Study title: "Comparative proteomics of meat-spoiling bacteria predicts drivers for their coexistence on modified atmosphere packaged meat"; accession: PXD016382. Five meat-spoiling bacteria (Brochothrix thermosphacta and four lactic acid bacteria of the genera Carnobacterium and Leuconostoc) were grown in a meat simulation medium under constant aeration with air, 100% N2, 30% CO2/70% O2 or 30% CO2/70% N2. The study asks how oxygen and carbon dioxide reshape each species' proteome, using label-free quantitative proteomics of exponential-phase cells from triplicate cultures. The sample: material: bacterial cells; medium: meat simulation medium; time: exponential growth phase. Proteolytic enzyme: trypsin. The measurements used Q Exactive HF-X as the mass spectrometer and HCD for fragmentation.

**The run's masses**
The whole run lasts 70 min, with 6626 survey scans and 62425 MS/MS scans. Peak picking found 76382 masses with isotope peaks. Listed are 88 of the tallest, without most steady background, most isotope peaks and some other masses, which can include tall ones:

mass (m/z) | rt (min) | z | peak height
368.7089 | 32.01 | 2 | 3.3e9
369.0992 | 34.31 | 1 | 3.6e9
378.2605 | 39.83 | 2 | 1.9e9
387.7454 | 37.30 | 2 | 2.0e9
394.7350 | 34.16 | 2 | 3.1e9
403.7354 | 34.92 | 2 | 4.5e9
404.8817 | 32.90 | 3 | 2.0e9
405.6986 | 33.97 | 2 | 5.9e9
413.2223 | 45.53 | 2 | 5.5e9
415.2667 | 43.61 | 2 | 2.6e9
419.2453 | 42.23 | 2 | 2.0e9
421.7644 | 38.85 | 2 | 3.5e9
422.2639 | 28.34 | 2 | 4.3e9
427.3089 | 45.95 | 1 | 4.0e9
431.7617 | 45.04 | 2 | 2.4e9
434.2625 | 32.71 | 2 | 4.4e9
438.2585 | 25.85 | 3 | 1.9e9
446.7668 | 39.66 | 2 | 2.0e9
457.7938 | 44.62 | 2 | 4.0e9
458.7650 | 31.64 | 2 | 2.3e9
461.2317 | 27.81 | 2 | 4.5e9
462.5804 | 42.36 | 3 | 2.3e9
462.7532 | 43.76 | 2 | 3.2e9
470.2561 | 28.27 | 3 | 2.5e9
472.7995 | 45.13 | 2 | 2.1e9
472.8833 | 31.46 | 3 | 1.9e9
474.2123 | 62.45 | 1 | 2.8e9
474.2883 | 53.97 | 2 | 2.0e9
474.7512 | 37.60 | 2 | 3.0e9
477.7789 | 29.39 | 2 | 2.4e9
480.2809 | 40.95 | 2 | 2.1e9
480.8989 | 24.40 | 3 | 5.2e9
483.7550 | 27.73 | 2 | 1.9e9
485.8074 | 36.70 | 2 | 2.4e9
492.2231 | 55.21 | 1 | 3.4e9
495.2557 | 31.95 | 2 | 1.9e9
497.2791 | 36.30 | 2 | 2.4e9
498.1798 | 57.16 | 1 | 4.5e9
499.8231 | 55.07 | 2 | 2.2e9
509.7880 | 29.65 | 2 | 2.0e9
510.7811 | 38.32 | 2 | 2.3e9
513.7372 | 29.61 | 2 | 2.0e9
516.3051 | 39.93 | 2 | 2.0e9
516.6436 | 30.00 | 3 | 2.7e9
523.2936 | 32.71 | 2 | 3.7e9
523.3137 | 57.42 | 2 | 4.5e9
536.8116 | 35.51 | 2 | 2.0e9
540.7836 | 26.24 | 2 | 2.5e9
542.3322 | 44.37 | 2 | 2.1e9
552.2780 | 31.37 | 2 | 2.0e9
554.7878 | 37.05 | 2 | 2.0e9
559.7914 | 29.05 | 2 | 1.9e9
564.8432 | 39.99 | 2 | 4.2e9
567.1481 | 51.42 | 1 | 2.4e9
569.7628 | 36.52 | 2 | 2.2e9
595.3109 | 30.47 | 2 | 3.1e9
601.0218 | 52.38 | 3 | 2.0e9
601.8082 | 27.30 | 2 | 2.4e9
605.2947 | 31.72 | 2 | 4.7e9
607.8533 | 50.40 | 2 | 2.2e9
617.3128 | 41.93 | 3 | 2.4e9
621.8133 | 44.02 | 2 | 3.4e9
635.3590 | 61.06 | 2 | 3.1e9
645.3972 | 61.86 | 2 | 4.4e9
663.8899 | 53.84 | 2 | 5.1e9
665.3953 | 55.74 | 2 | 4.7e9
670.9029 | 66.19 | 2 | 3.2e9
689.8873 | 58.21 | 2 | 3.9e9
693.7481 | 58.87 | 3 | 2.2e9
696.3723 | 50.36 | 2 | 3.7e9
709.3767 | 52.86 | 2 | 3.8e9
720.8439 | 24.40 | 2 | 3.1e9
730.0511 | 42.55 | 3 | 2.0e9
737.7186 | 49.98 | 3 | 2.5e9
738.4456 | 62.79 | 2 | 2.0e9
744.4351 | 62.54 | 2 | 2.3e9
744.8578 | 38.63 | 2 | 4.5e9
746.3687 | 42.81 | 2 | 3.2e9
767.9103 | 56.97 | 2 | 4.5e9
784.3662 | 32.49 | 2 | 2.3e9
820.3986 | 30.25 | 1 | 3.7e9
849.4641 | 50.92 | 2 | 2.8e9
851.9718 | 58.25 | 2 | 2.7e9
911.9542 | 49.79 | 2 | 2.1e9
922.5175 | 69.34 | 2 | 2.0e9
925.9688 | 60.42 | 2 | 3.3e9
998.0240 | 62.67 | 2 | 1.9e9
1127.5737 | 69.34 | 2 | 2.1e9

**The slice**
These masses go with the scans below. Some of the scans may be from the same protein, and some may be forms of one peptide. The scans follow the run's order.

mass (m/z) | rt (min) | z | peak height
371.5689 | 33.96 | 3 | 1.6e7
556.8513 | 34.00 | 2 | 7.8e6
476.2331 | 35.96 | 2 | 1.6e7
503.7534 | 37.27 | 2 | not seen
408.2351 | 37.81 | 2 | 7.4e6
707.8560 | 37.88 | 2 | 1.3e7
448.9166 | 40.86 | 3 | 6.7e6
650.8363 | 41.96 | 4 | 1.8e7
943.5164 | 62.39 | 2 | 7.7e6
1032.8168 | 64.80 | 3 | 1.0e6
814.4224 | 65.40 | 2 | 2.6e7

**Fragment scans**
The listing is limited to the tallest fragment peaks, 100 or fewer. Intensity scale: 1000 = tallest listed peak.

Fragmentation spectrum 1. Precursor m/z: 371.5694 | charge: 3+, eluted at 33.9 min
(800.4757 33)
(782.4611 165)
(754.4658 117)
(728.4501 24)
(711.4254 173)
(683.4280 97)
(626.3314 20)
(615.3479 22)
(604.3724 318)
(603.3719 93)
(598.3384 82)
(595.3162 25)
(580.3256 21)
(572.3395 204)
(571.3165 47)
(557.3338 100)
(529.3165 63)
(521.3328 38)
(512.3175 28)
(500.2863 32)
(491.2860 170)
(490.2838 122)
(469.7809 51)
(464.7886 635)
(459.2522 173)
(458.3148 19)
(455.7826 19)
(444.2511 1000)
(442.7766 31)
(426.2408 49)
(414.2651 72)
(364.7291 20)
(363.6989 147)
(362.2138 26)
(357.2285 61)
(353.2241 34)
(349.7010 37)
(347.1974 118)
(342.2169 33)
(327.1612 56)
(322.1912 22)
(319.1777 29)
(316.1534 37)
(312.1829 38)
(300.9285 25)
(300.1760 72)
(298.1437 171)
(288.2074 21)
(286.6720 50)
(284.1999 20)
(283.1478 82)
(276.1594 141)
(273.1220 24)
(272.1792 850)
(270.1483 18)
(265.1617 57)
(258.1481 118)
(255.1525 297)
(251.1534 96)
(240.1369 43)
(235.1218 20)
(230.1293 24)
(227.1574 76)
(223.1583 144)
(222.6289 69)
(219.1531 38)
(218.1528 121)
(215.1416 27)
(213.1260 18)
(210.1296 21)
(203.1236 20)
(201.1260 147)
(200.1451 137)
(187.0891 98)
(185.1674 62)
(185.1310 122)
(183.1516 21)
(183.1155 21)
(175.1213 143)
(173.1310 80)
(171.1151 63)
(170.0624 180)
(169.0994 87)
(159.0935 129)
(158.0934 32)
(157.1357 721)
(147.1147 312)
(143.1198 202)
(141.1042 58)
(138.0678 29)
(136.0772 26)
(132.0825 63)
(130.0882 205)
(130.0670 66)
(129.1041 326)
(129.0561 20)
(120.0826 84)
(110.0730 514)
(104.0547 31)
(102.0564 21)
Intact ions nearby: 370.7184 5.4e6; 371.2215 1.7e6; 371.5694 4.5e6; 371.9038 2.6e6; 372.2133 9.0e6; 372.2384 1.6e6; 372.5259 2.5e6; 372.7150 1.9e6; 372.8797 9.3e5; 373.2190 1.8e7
Proposed sequence: AITVRPGSLAK, probability 0.99
Protein: Pyruvate carboxylase (RAK27_16805, A0AAW9K6R5)
Labelled peaks:
* 157.1357 = a_2
* 464.7886 = y_9^2
* 129.1041 = y_1-H2O
* 147.1147 = y_1
* 130.0882 = y_1-NH3
* 711.4254 = y_7-NH3
* 782.4611 = b_8
* 201.1260 = y_2-NH3
* 185.1310 = b_2
* 218.1528 = y_2
* 258.1481 = int(GSL)
* 754.4658 = a_8
* 414.2651 = y_8^2
* 357.2285 = int(TVR)
* 426.2408 = int(PGSLA)
* 240.1369 = int(GSL-H2O)
* 521.3328 = y_10^2
* 728.4501 = y_7
* 364.7291 = y_7^2
* 455.7826 = y_9-H2O^2

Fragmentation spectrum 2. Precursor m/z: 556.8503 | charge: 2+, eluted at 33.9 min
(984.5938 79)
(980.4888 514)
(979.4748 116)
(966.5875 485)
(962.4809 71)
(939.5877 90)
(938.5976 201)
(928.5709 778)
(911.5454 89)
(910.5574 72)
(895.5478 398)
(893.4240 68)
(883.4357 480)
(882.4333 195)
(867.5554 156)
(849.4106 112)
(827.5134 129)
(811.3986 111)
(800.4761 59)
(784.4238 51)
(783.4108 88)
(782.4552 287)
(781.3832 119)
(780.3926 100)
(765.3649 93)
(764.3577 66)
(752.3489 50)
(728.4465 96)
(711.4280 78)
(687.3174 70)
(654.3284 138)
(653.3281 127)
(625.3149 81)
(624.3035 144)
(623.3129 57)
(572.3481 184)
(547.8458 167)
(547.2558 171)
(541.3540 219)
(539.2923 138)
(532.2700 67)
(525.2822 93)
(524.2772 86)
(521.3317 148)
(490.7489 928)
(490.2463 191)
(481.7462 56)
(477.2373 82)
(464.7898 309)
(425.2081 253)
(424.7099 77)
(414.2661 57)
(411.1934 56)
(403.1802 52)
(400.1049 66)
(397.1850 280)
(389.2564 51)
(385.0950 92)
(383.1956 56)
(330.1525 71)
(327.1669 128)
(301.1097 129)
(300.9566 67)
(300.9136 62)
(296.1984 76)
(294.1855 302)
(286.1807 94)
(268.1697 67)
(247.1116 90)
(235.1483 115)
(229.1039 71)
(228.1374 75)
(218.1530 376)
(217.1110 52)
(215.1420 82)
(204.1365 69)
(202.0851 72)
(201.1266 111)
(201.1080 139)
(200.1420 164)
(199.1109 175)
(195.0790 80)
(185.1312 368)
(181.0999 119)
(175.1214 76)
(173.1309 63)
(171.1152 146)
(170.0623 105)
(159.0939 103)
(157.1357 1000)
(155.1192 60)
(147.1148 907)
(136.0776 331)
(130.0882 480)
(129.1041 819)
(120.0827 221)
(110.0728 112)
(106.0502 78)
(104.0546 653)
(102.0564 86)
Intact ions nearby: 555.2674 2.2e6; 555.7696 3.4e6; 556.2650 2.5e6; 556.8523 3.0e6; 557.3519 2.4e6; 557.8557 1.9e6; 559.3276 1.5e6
Same neutral mass as scan 1, in a different charge state and at about the same time. The peaks in common include scan 1's b_2, y_1, y_2, y_7, y_8^2, y_9^2 and y_10^2.
Proposed sequence: AITVRPGSLAK, probability 0.99
Protein: Pyruvate carboxylase (RAK27_16805, A0AAW9K6R5)
Labelled peaks:
* 157.1357 = a_2
* 147.1148 = y_1
* 129.1041 = y_1-H2O
* 928.5709 = y_9
* 966.5875 = b_10
* 130.0882 = y_1-NH3
* 895.5478 = b_9
* 218.1530 = y_2
* 185.1312 = b_2
* 464.7898 = y_9^2
* 541.3540 = b_5
* 938.5976 = a_10
* 572.3481 = y_6
* 547.8458 = prec-H2O^2
* 200.1420 = y_2-H2O
* 867.5554 = a_9
* 521.3317 = y_10^2
* 201.1266 = y_2-NH3
* 728.4465 = y_7
* 286.1807 = b_3
* 911.5454 = y_9-NH3
* 711.4280 = y_7-NH3
* 910.5574 = y_9-H2O
* 268.1697 = b_3-H2O
* 414.2661 = y_8^2
Probable second peptide in the scan: MPTQETEFK (2+, m/z 555.77): b_2 229.1039, y_2 294.1855, b_3 330.1525, y_4 524.2772, y_5 653.3281, y_6 781.3832, y_7 882.4333

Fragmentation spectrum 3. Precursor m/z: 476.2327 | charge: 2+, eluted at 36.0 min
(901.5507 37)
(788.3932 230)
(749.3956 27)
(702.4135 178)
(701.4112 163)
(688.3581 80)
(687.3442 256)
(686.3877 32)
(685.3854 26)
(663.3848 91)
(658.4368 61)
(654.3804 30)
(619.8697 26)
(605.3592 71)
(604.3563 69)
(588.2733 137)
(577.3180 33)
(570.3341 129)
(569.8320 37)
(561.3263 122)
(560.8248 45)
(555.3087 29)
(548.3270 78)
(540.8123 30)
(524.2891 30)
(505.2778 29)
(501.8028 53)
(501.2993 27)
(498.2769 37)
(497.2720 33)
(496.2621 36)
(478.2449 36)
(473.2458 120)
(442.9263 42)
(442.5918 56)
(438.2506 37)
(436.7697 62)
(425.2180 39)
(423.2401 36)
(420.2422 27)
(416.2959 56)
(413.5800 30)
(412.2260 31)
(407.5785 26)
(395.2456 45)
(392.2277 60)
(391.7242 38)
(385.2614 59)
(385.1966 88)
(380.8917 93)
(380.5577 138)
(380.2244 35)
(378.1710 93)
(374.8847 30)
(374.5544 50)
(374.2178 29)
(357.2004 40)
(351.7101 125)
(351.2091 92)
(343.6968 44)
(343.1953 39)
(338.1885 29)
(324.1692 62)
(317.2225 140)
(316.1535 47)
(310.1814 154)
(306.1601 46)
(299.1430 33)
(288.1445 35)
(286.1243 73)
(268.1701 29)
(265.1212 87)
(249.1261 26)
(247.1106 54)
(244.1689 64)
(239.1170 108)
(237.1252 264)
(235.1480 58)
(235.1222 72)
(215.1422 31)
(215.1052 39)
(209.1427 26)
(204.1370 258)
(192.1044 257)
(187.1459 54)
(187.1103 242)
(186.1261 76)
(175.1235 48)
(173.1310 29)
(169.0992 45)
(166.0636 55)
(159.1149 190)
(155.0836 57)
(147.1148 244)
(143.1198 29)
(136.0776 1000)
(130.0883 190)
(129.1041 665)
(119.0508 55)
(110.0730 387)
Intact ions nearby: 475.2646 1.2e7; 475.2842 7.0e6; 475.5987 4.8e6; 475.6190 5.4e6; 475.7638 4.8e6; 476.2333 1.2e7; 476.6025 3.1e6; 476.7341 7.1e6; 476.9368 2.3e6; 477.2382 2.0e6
Proposed sequence: YTVDYYK, probability 0.99
Protein: Pyruvate carboxylase (RAK27_16805, A0AAW9K6R5)
Labelled peaks:
* 136.0776 = imm(Y)
* 129.1041 = y_1-H2O
* 237.1252 = a_2
* 687.3442 = y_5
* 147.1148 = y_1
* 788.3932 = y_6
* 130.0883 = y_1-NH3
* 310.1814 = y_2
* 588.2733 = y_4
* 473.2458 = y_3
* 378.1710 = int(VDY)
* 265.1212 = b_2
* 286.1243 = y_4-NH3^2
* 247.1106 = b_2-H2O
* 316.1535 = int(TVD)

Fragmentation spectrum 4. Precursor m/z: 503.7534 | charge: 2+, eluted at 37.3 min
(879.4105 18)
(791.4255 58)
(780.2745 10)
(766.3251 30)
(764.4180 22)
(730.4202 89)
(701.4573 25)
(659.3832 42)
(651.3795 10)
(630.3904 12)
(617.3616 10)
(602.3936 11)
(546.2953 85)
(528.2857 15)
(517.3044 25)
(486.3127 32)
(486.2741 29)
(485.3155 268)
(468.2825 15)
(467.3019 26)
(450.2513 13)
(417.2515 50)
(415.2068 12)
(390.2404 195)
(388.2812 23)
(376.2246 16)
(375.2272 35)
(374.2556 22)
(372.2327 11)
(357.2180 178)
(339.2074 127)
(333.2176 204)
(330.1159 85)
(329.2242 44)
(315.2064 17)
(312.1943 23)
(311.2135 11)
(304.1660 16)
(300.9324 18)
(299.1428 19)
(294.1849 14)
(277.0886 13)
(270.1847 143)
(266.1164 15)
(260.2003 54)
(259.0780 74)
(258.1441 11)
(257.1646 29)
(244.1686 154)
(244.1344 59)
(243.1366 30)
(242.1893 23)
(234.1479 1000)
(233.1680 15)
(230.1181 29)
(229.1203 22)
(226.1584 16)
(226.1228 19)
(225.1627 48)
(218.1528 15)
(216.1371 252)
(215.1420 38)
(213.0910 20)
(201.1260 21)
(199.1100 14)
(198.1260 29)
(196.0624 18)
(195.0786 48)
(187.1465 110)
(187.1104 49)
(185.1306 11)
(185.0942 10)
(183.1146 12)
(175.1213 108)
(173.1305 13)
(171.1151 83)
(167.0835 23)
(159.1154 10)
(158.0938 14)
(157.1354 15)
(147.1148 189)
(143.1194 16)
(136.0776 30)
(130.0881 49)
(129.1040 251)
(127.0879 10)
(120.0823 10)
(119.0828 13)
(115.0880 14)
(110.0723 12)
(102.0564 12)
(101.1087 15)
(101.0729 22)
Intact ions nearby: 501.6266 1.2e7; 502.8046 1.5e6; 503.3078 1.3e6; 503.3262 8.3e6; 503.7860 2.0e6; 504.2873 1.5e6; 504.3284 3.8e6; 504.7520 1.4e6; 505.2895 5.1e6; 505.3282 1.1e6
Proposed sequence: EM[Oxidation]ALELER, probability 0.90
Protein: Pyruvate carboxylase (RAK27_16805, A0AAW9K6R5)
Labelled peaks:
* 175.1213 = y_1
* 730.4202 = y_6
* 546.2953 = y_4
* 330.1159 = b_3-H2O
* 259.0780 = b_2-H2O
* 417.2515 = y_3
* 659.3832 = y_5
* 213.0910 = b_2-CH4SO
* 304.1660 = y_2
* 528.2857 = y_4-H2O
* 158.0938 = y_1-NH3
* 277.0886 = b_2
* 102.0564 = a_1

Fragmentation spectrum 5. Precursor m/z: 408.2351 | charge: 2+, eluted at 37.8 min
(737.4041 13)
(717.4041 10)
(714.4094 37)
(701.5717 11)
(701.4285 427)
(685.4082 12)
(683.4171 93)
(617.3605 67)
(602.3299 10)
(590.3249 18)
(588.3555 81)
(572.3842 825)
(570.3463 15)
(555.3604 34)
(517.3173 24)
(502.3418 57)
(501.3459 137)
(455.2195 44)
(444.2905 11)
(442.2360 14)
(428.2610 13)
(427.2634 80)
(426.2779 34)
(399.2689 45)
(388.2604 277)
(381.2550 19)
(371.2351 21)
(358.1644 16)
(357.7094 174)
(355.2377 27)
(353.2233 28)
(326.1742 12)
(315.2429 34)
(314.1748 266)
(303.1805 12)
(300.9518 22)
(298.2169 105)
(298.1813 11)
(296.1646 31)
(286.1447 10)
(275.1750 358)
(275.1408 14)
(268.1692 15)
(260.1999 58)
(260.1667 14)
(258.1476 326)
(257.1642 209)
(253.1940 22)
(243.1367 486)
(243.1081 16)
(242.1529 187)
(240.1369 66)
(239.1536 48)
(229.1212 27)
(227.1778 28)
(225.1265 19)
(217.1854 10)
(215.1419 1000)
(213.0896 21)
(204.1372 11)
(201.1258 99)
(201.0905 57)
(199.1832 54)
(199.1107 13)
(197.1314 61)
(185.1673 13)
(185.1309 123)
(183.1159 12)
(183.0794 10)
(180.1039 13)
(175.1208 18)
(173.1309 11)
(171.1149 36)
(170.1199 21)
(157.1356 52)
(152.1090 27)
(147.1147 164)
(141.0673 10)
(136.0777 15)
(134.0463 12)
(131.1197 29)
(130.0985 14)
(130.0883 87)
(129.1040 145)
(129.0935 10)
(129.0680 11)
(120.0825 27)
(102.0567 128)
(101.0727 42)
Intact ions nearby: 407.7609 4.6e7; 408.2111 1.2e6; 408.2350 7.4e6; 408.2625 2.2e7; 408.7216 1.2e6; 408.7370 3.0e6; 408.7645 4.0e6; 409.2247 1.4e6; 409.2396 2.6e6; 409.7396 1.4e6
Proposed sequence: TPDIEIK, probability 0.80
Protein: Pyruvate carboxylase (RAK27_16805, A0AAW9K6R5), if the peptide is right
Labelled peaks:
* 357.7094 = y_6^2
* 147.1147 = y_1
* 129.1040 = y_1-H2O
* 102.0567 = imm(E)
* 130.0883 = y_1-NH3
* 617.3605 = y_5
* 260.1999 = y_2
* 714.4094 = y_6
* 171.1149 = a_2
* 371.2351 = y_3-H2O
* 199.1107 = b_2
* 286.1447 = a_3

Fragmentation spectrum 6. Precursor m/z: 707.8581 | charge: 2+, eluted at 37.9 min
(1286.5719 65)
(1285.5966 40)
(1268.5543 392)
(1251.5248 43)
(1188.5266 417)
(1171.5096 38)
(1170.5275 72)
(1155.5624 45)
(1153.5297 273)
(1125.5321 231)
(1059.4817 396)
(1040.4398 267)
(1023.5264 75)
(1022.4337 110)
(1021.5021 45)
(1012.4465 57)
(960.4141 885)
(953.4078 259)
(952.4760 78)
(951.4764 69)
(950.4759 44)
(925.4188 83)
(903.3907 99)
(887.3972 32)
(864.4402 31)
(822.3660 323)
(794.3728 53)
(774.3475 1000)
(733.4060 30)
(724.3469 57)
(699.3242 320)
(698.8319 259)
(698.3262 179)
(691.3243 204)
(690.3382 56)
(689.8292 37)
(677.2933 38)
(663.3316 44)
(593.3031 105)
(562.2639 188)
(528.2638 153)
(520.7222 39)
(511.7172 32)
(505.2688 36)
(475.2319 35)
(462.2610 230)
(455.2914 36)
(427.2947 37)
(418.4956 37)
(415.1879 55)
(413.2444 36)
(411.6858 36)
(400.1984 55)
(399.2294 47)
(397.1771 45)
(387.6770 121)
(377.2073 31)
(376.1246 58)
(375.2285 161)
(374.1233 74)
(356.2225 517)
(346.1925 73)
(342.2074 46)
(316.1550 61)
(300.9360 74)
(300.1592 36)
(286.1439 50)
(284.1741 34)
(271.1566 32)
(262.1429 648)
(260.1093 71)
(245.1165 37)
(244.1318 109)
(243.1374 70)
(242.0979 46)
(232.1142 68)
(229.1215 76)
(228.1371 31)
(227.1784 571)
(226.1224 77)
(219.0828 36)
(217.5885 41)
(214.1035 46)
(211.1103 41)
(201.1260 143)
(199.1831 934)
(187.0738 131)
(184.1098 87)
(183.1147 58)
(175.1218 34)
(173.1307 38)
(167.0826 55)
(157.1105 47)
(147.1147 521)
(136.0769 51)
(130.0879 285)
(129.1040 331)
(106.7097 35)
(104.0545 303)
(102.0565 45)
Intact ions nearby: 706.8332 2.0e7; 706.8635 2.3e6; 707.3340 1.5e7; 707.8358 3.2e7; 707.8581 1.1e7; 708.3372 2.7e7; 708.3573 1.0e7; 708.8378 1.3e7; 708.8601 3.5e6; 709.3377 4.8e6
Proposed sequence: LIEVGEPDSEGNR, probability 0.90
Protein: Pyruvate carboxylase (RAK27_16805, A0AAW9K6R5)
Labelled peaks:
* 774.3475 = y_7
* 199.1831 = a_2
* 960.4141 = y_9
* 227.1784 = b_2
* 356.2225 = b_3
* 1188.5266 = y_11
* 1059.4817 = y_10
* 562.2639 = y_5
* 201.1260 = int(EV-CO)
* 187.0738 = int(GE)
* 387.6770 = y_7^2
* 903.3907 = y_8
* 229.1215 = int(EV)
* 1170.5275 = y_11-H2O
* 243.1374 = int(IE)
* 415.1879 = int(EVGE)
* 286.1439 = int(EVG)
* 157.1105 = y_1-H2O
* 399.2294 = int(IEVG)
* 342.2074 = int(IEV)
* 102.0565 = imm(E)
* 211.1103 = int(EV-H2O)
* 677.2933 = y_6
* 1171.5096 = y_11-NH3
* 427.2947 = a_4
* 455.2914 = b_4
* 475.2319 = y_4
* 175.1218 = y_1
* 271.1566 = y_2-H2O

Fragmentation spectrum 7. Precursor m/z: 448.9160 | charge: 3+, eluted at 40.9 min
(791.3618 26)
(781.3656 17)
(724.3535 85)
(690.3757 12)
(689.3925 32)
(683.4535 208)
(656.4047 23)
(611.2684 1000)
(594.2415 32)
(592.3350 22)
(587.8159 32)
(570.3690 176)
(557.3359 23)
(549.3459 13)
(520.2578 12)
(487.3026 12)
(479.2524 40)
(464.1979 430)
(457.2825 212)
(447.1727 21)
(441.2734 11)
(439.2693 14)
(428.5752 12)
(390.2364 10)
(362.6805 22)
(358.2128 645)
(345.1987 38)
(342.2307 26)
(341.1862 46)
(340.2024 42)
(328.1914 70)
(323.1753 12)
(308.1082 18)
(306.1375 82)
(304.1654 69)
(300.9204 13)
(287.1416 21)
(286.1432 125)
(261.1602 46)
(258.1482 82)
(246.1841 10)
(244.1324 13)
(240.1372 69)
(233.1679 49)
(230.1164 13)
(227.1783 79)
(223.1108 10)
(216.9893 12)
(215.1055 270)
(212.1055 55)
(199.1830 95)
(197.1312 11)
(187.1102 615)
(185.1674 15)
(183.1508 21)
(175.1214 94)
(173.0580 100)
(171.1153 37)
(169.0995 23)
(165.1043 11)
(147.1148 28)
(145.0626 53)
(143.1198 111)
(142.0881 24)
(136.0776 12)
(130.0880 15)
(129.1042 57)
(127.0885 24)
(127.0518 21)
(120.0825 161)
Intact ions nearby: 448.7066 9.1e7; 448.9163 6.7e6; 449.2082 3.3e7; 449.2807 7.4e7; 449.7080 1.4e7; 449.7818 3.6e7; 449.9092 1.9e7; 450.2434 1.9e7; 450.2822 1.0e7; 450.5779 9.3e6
Proposed sequence: AVGLGEKWEEVK, probability 0.40
Protein: Pyruvate carboxylase (RAK27_16805, A0AAW9K6R5), if the peptide is right
Labelled peaks:
* 143.1198 = a_2
* 129.1042 = y_1-H2O
* 171.1153 = b_2
* 587.8159 = y_10^2
* 147.1148 = y_1
* 130.0880 = y_1-NH3
* 246.1841 = y_2
Probable second peptide in the scan: DGLFC[Carbamidomethyl]ER (2+, m/z 448.71): b_2 173.0580, y_1 175.1214, b_3 286.1432, y_2 304.1654, y_3 464.1979, y_4 611.2684, y_5 724.3535

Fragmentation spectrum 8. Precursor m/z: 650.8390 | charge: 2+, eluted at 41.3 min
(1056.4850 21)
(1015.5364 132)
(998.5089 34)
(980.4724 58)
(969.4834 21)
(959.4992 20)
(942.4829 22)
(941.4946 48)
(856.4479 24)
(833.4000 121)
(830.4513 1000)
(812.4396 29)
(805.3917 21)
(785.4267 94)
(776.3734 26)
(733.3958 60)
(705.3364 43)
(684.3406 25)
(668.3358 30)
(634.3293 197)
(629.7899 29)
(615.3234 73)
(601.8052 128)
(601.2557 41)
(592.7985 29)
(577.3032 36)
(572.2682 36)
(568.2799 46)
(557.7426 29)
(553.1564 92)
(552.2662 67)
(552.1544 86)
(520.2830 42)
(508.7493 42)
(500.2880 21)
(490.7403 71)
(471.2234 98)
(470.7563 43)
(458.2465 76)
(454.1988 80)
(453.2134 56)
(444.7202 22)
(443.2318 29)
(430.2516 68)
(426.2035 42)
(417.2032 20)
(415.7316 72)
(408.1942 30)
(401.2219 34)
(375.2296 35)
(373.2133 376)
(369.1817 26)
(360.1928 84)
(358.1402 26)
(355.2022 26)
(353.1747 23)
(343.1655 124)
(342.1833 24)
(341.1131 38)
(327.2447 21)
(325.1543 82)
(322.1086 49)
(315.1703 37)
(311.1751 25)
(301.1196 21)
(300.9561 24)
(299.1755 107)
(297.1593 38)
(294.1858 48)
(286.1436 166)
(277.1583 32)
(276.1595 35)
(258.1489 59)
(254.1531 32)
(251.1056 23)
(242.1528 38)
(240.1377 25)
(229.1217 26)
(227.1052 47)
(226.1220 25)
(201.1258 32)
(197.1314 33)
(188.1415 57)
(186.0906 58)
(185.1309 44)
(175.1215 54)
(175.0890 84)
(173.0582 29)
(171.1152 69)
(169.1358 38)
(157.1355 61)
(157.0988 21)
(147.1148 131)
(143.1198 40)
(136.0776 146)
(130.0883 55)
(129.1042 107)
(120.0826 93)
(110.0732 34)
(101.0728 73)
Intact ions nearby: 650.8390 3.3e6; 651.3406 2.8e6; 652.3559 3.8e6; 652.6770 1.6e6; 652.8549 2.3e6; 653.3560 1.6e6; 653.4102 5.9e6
Proposed sequence: GDLGQPVGGFPEK, probability 0.99
Protein: Pyruvate carboxylase (RAK27_16805, A0AAW9K6R5)
Labelled peaks:
* 830.4513 = y_8
* 373.2133 = y_3
* 634.3293 = y_6
* 286.1436 = b_3
* 1015.5364 = y_10
* 147.1148 = y_1
* 343.1655 = b_4
* 299.1755 = int(LGQ)
* 129.1042 = y_1-H2O
* 471.2234 = b_5
* 120.0826 = imm(F)
* 325.1543 = b_4-H2O
* 454.1988 = b_5-NH3
* 458.2465 = int(PVGGF)
* 101.0728 = imm(Q)
* 415.7316 = y_8^2
* 171.1152 = int(LG)
* 733.3958 = y_7
* 258.1489 = a_3
* 186.0906 = int(GQ)
* 453.2134 = b_5-H2O
* 130.0883 = y_1-NH3
* 227.1052 = int(PE)
* 568.2799 = b_6
* 470.7563 = y_9-H2O^2
* 520.2830 = y_4
* 143.1198 = int(LG-CO)
* 169.1358 = int(PV-CO)
* 315.1703 = a_4
* 577.3032 = y_5
* 276.1595 = y_2
* 998.5089 = y_10-NH3
* 197.1314 = int(PV)
* 201.1258 = int(DL-CO)
* 254.1531 = int(PVG)
* 443.2318 = a_5
* 812.4396 = y_8-H2O
* 173.0582 = b_2
* 229.1217 = int(DL)
* 355.2022 = y_3-H2O
* 311.1751 = int(PVGG)
* 226.1220 = int(QP)
* 157.0988 = int(VG)

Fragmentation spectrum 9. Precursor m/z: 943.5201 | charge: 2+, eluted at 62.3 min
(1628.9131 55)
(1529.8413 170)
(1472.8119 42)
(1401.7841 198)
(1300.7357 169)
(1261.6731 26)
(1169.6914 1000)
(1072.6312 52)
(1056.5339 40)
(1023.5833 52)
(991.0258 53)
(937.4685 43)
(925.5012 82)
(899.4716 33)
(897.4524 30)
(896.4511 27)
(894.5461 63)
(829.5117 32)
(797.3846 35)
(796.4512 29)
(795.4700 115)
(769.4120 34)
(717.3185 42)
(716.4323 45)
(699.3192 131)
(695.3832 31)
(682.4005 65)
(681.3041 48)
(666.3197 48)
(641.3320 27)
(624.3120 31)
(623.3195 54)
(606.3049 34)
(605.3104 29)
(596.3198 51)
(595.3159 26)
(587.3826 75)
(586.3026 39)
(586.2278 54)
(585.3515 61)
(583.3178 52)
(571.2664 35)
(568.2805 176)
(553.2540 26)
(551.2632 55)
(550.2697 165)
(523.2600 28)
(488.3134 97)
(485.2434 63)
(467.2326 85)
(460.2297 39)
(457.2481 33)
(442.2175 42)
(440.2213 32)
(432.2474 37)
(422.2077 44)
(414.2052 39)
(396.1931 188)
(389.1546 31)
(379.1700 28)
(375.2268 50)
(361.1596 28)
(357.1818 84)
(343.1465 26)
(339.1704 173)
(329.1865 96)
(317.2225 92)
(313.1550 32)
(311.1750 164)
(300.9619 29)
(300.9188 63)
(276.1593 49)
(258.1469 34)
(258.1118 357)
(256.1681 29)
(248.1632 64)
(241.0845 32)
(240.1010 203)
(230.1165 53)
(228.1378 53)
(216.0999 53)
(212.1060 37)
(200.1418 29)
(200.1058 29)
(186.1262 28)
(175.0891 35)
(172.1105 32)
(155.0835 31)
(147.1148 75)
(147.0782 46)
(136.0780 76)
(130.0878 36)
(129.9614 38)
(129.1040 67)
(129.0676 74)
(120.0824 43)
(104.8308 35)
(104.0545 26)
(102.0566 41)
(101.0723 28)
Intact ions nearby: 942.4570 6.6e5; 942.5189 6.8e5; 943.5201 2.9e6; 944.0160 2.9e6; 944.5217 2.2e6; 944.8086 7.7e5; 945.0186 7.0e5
Proposed sequence: EQVGATMPGSVLEVLVEK, probability 0.90
Protein: Pyruvate carboxylase (RAK27_16805, A0AAW9K6R5)
Labelled peaks:
* 1169.6914 = y_11
* 258.1118 = b_2
* 240.1010 = b_2-H2O
* 1401.7841 = y_13
* 396.1931 = b_4-H2O
* 568.2805 = b_6-H2O
* 339.1704 = b_3-H2O
* 1529.8413 = y_15
* 1300.7357 = y_12
* 699.3192 = b_7-H2O
* 488.3134 = y_4
* 329.1865 = a_3
* 467.2326 = b_5-H2O
* 357.1818 = b_3
* 147.1148 = y_1
* 587.3826 = y_5
* 129.0676 = int(GA)
* 129.1040 = y_1-H2O
* 485.2434 = b_5
* 585.3515 = y_11^2
* 1628.9131 = y_16
* 230.1165 = a_2
* 228.1378 = int(QV)
* 1072.6312 = y_10
* 583.3178 = int(PGSVLE)
* 375.2268 = y_3
* 276.1593 = y_2
* 716.4323 = y_6
* 1472.8119 = y_14
* 102.0566 = a_1
* 414.2052 = b_4
* 130.0878 = y_1-NH3
* 258.1469 = y_2-H2O
* 457.2481 = a_5
* 829.5117 = y_7
* 241.0845 = b_2-NH3
* 155.0835 = int(PG)
* 200.1418 = int(QV-CO)
* 361.1596 = int(GATM)
* 101.0723 = imm(Q)
* 104.0545 = imm(M)

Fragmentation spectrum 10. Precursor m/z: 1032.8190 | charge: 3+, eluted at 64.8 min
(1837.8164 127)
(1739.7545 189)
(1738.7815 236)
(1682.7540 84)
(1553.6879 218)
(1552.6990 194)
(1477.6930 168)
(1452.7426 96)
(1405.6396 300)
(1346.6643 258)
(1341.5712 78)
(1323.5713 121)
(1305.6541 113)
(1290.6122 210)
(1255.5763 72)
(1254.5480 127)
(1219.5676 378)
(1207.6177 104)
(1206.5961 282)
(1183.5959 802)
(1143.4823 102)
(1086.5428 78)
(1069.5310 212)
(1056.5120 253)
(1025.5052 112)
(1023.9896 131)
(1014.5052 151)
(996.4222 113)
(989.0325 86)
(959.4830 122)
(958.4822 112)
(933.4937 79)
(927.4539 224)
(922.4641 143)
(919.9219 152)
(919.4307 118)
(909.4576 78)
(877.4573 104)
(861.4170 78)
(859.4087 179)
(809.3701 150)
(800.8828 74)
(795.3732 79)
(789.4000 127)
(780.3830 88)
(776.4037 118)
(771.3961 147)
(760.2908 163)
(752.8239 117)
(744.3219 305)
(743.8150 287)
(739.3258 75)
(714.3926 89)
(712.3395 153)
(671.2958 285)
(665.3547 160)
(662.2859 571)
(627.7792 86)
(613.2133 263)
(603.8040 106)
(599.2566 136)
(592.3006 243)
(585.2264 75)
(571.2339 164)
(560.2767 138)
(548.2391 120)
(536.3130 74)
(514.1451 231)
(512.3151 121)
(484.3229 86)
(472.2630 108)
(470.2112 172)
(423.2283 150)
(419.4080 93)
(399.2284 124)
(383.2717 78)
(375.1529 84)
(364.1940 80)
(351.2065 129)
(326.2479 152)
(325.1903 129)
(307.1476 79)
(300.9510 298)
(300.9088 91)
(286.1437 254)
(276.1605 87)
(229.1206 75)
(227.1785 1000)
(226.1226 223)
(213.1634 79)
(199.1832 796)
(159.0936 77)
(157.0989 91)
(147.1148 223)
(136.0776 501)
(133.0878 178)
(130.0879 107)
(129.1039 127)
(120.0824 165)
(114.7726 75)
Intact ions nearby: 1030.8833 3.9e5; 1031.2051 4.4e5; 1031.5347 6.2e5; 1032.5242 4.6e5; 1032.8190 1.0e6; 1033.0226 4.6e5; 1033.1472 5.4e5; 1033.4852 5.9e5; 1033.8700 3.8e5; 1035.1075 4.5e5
Proposed sequence: M[Oxidation]GEEPTHEDVLSYIMYPQVFLEYC[Carbamidomethyl]K via the M+2 peak, probability 0.95
Protein: Pyruvate carboxylase (RAK27_16805, A0AAW9K6R5)
Labelled peaks:
* 1183.5959 = y_9
* 662.2859 = b_12-H2O^2
* 136.0776 = imm(Y)
* 744.3219 = b_13-H2O^2 13C
* 743.8150 = b_13-H2O^2
* 671.2958 = b_12^2
* 1346.6643 = y_10
* 592.3006 = y_9^2
* 147.1148 = y_1
* 859.4087 = y_6
* 470.2112 = y_3
* 1477.6930 = y_11
* 120.0824 = imm(F)
* 571.2339 = b_10^2
* 712.3395 = y_5
* 809.3701 = b_14^2
* 599.2566 = y_4
* 325.1903 = int(PQV)
* 1254.5480 = b_11
* 129.1039 = y_1-H2O
* 959.4830 = y_7 13C
* 1323.5713 = b_12-H2O
* 752.8239 = b_13^2
* 958.4822 = y_7
* 472.2630 = int(PQVF)
* 130.0879 = y_1-NH3
* 714.3926 = int(PQVFLE)
* 627.7792 = b_11^2
* 364.1940 = int(LSY)
* 307.1476 = y_2
* 1341.5712 = b_12
* 1086.5428 = y_8

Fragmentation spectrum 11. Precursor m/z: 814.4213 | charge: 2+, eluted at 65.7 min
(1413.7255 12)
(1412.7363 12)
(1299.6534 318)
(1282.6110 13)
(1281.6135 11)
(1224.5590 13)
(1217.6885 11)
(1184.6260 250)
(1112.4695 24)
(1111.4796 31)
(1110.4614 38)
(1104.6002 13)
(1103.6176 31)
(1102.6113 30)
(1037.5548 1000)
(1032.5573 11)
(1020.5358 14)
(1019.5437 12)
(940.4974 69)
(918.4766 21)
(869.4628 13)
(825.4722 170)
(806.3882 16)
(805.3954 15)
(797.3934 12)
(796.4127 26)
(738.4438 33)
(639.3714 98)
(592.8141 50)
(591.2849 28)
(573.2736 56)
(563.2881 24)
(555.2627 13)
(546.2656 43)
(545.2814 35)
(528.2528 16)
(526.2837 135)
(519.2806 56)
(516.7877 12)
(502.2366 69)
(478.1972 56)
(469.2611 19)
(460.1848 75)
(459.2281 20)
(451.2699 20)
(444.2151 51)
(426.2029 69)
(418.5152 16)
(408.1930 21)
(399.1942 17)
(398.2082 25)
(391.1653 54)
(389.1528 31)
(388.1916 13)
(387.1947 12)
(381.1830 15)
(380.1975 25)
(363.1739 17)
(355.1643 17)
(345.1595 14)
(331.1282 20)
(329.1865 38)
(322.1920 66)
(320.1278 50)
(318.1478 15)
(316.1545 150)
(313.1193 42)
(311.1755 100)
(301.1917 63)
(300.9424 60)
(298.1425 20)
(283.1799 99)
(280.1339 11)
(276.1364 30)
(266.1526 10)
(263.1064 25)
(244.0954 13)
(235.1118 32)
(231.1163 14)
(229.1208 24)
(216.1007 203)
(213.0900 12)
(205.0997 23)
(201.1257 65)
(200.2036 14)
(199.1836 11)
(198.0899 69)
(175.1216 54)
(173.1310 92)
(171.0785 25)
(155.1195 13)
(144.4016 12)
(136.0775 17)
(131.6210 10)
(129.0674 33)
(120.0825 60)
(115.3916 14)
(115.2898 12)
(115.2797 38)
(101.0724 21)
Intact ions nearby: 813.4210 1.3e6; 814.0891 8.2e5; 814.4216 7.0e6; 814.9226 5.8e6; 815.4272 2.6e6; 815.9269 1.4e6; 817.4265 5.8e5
Proposed sequence: GASIDFPDSVIGFFR, probability 0.99
Protein: Pyruvate carboxylase (RAK27_16805, A0AAW9K6R5)
Labelled peaks:
* 1037.5548 = y_9
* 1299.6534 = y_11
* 1184.6260 = y_10
* 216.1007 = b_3
* 825.4722 = y_7
* 316.1545 = int(SID)
* 526.2837 = y_4
* 311.1755 = b_4-H2O
* 639.3714 = y_5
* 173.1310 = int(SI-CO)
* 940.4974 = y_8
* 198.0899 = b_3-H2O
* 426.2029 = b_5-H2O
* 322.1920 = y_2
* 201.1257 = int(SI)
* 301.1917 = a_4
* 120.0825 = imm(F)
* 519.2806 = y_9^2
* 573.2736 = b_6-H2O
* 175.1216 = y_1
* 444.2151 = b_5
* 592.8141 = y_10^2
* 329.1865 = b_4
* 129.0674 = b_2
* 738.4438 = y_6
* 235.1118 = int(DF-CO)
* 591.2849 = b_6
* 263.1064 = int(DF)
* 563.2881 = a_6
* 229.1208 = int(ID)
* 205.0997 = int(GF)
* 101.0724 = a_2
* 298.1425 = int(SID-H2O)
* 469.2611 = y_3
* 399.1942 = int(PDSV)
* 1020.5358 = y_9-NH3
* 1019.5437 = y_9-H2O
* 1412.7363 = y_12
* 387.1947 = int(ASID)
* 213.0900 = int(PD)

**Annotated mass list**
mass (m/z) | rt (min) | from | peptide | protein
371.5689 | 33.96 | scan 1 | AITVRPGSLAK | Pyruvate carboxylase (A0AAW9K6R5)
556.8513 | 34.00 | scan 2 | AITVRPGSLAK | Pyruvate carboxylase (A0AAW9K6R5)
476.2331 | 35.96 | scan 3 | YTVDYYK | Pyruvate carboxylase (A0AAW9K6R5)
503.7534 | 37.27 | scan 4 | EM[Oxidation]ALELER | Pyruvate carboxylase (A0AAW9K6R5)
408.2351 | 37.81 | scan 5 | TPDIEIK (uncertain) | Pyruvate carboxylase (A0AAW9K6R5), if the peptide is right
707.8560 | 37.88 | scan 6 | LIEVGEPDSEGNR | Pyruvate carboxylase (A0AAW9K6R5)
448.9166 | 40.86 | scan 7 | AVGLGEKWEEVK (only a guess) | Pyruvate carboxylase (A0AAW9K6R5), if the peptide is right
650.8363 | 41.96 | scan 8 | GDLGQPVGGFPEK | Pyruvate carboxylase (A0AAW9K6R5)
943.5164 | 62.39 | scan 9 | EQVGATMPGSVLEVLVEK | Pyruvate carboxylase (A0AAW9K6R5)
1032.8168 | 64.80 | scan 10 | M[Oxidation]GEEPTHEDVLSYIMYPQVFLEYC[Carbamidomethyl]K via the M+2 peak | Pyruvate carboxylase (A0AAW9K6R5)
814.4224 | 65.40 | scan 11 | GASIDFPDSVIGFFR | Pyruvate carboxylase (A0AAW9K6R5)

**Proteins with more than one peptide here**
- Scans 1, 2, 3, 4, 6, 8, 9, 10 and 11: 8 peptides of Pyruvate carboxylase (RAK27_16805, A0AAW9K6R5). These scans cover residues 684-698, 898-925, 936-946, 961-985, 1025-1037 and 1073-1090 of its 1143 residues. Scans 5 and 7 may belong here too.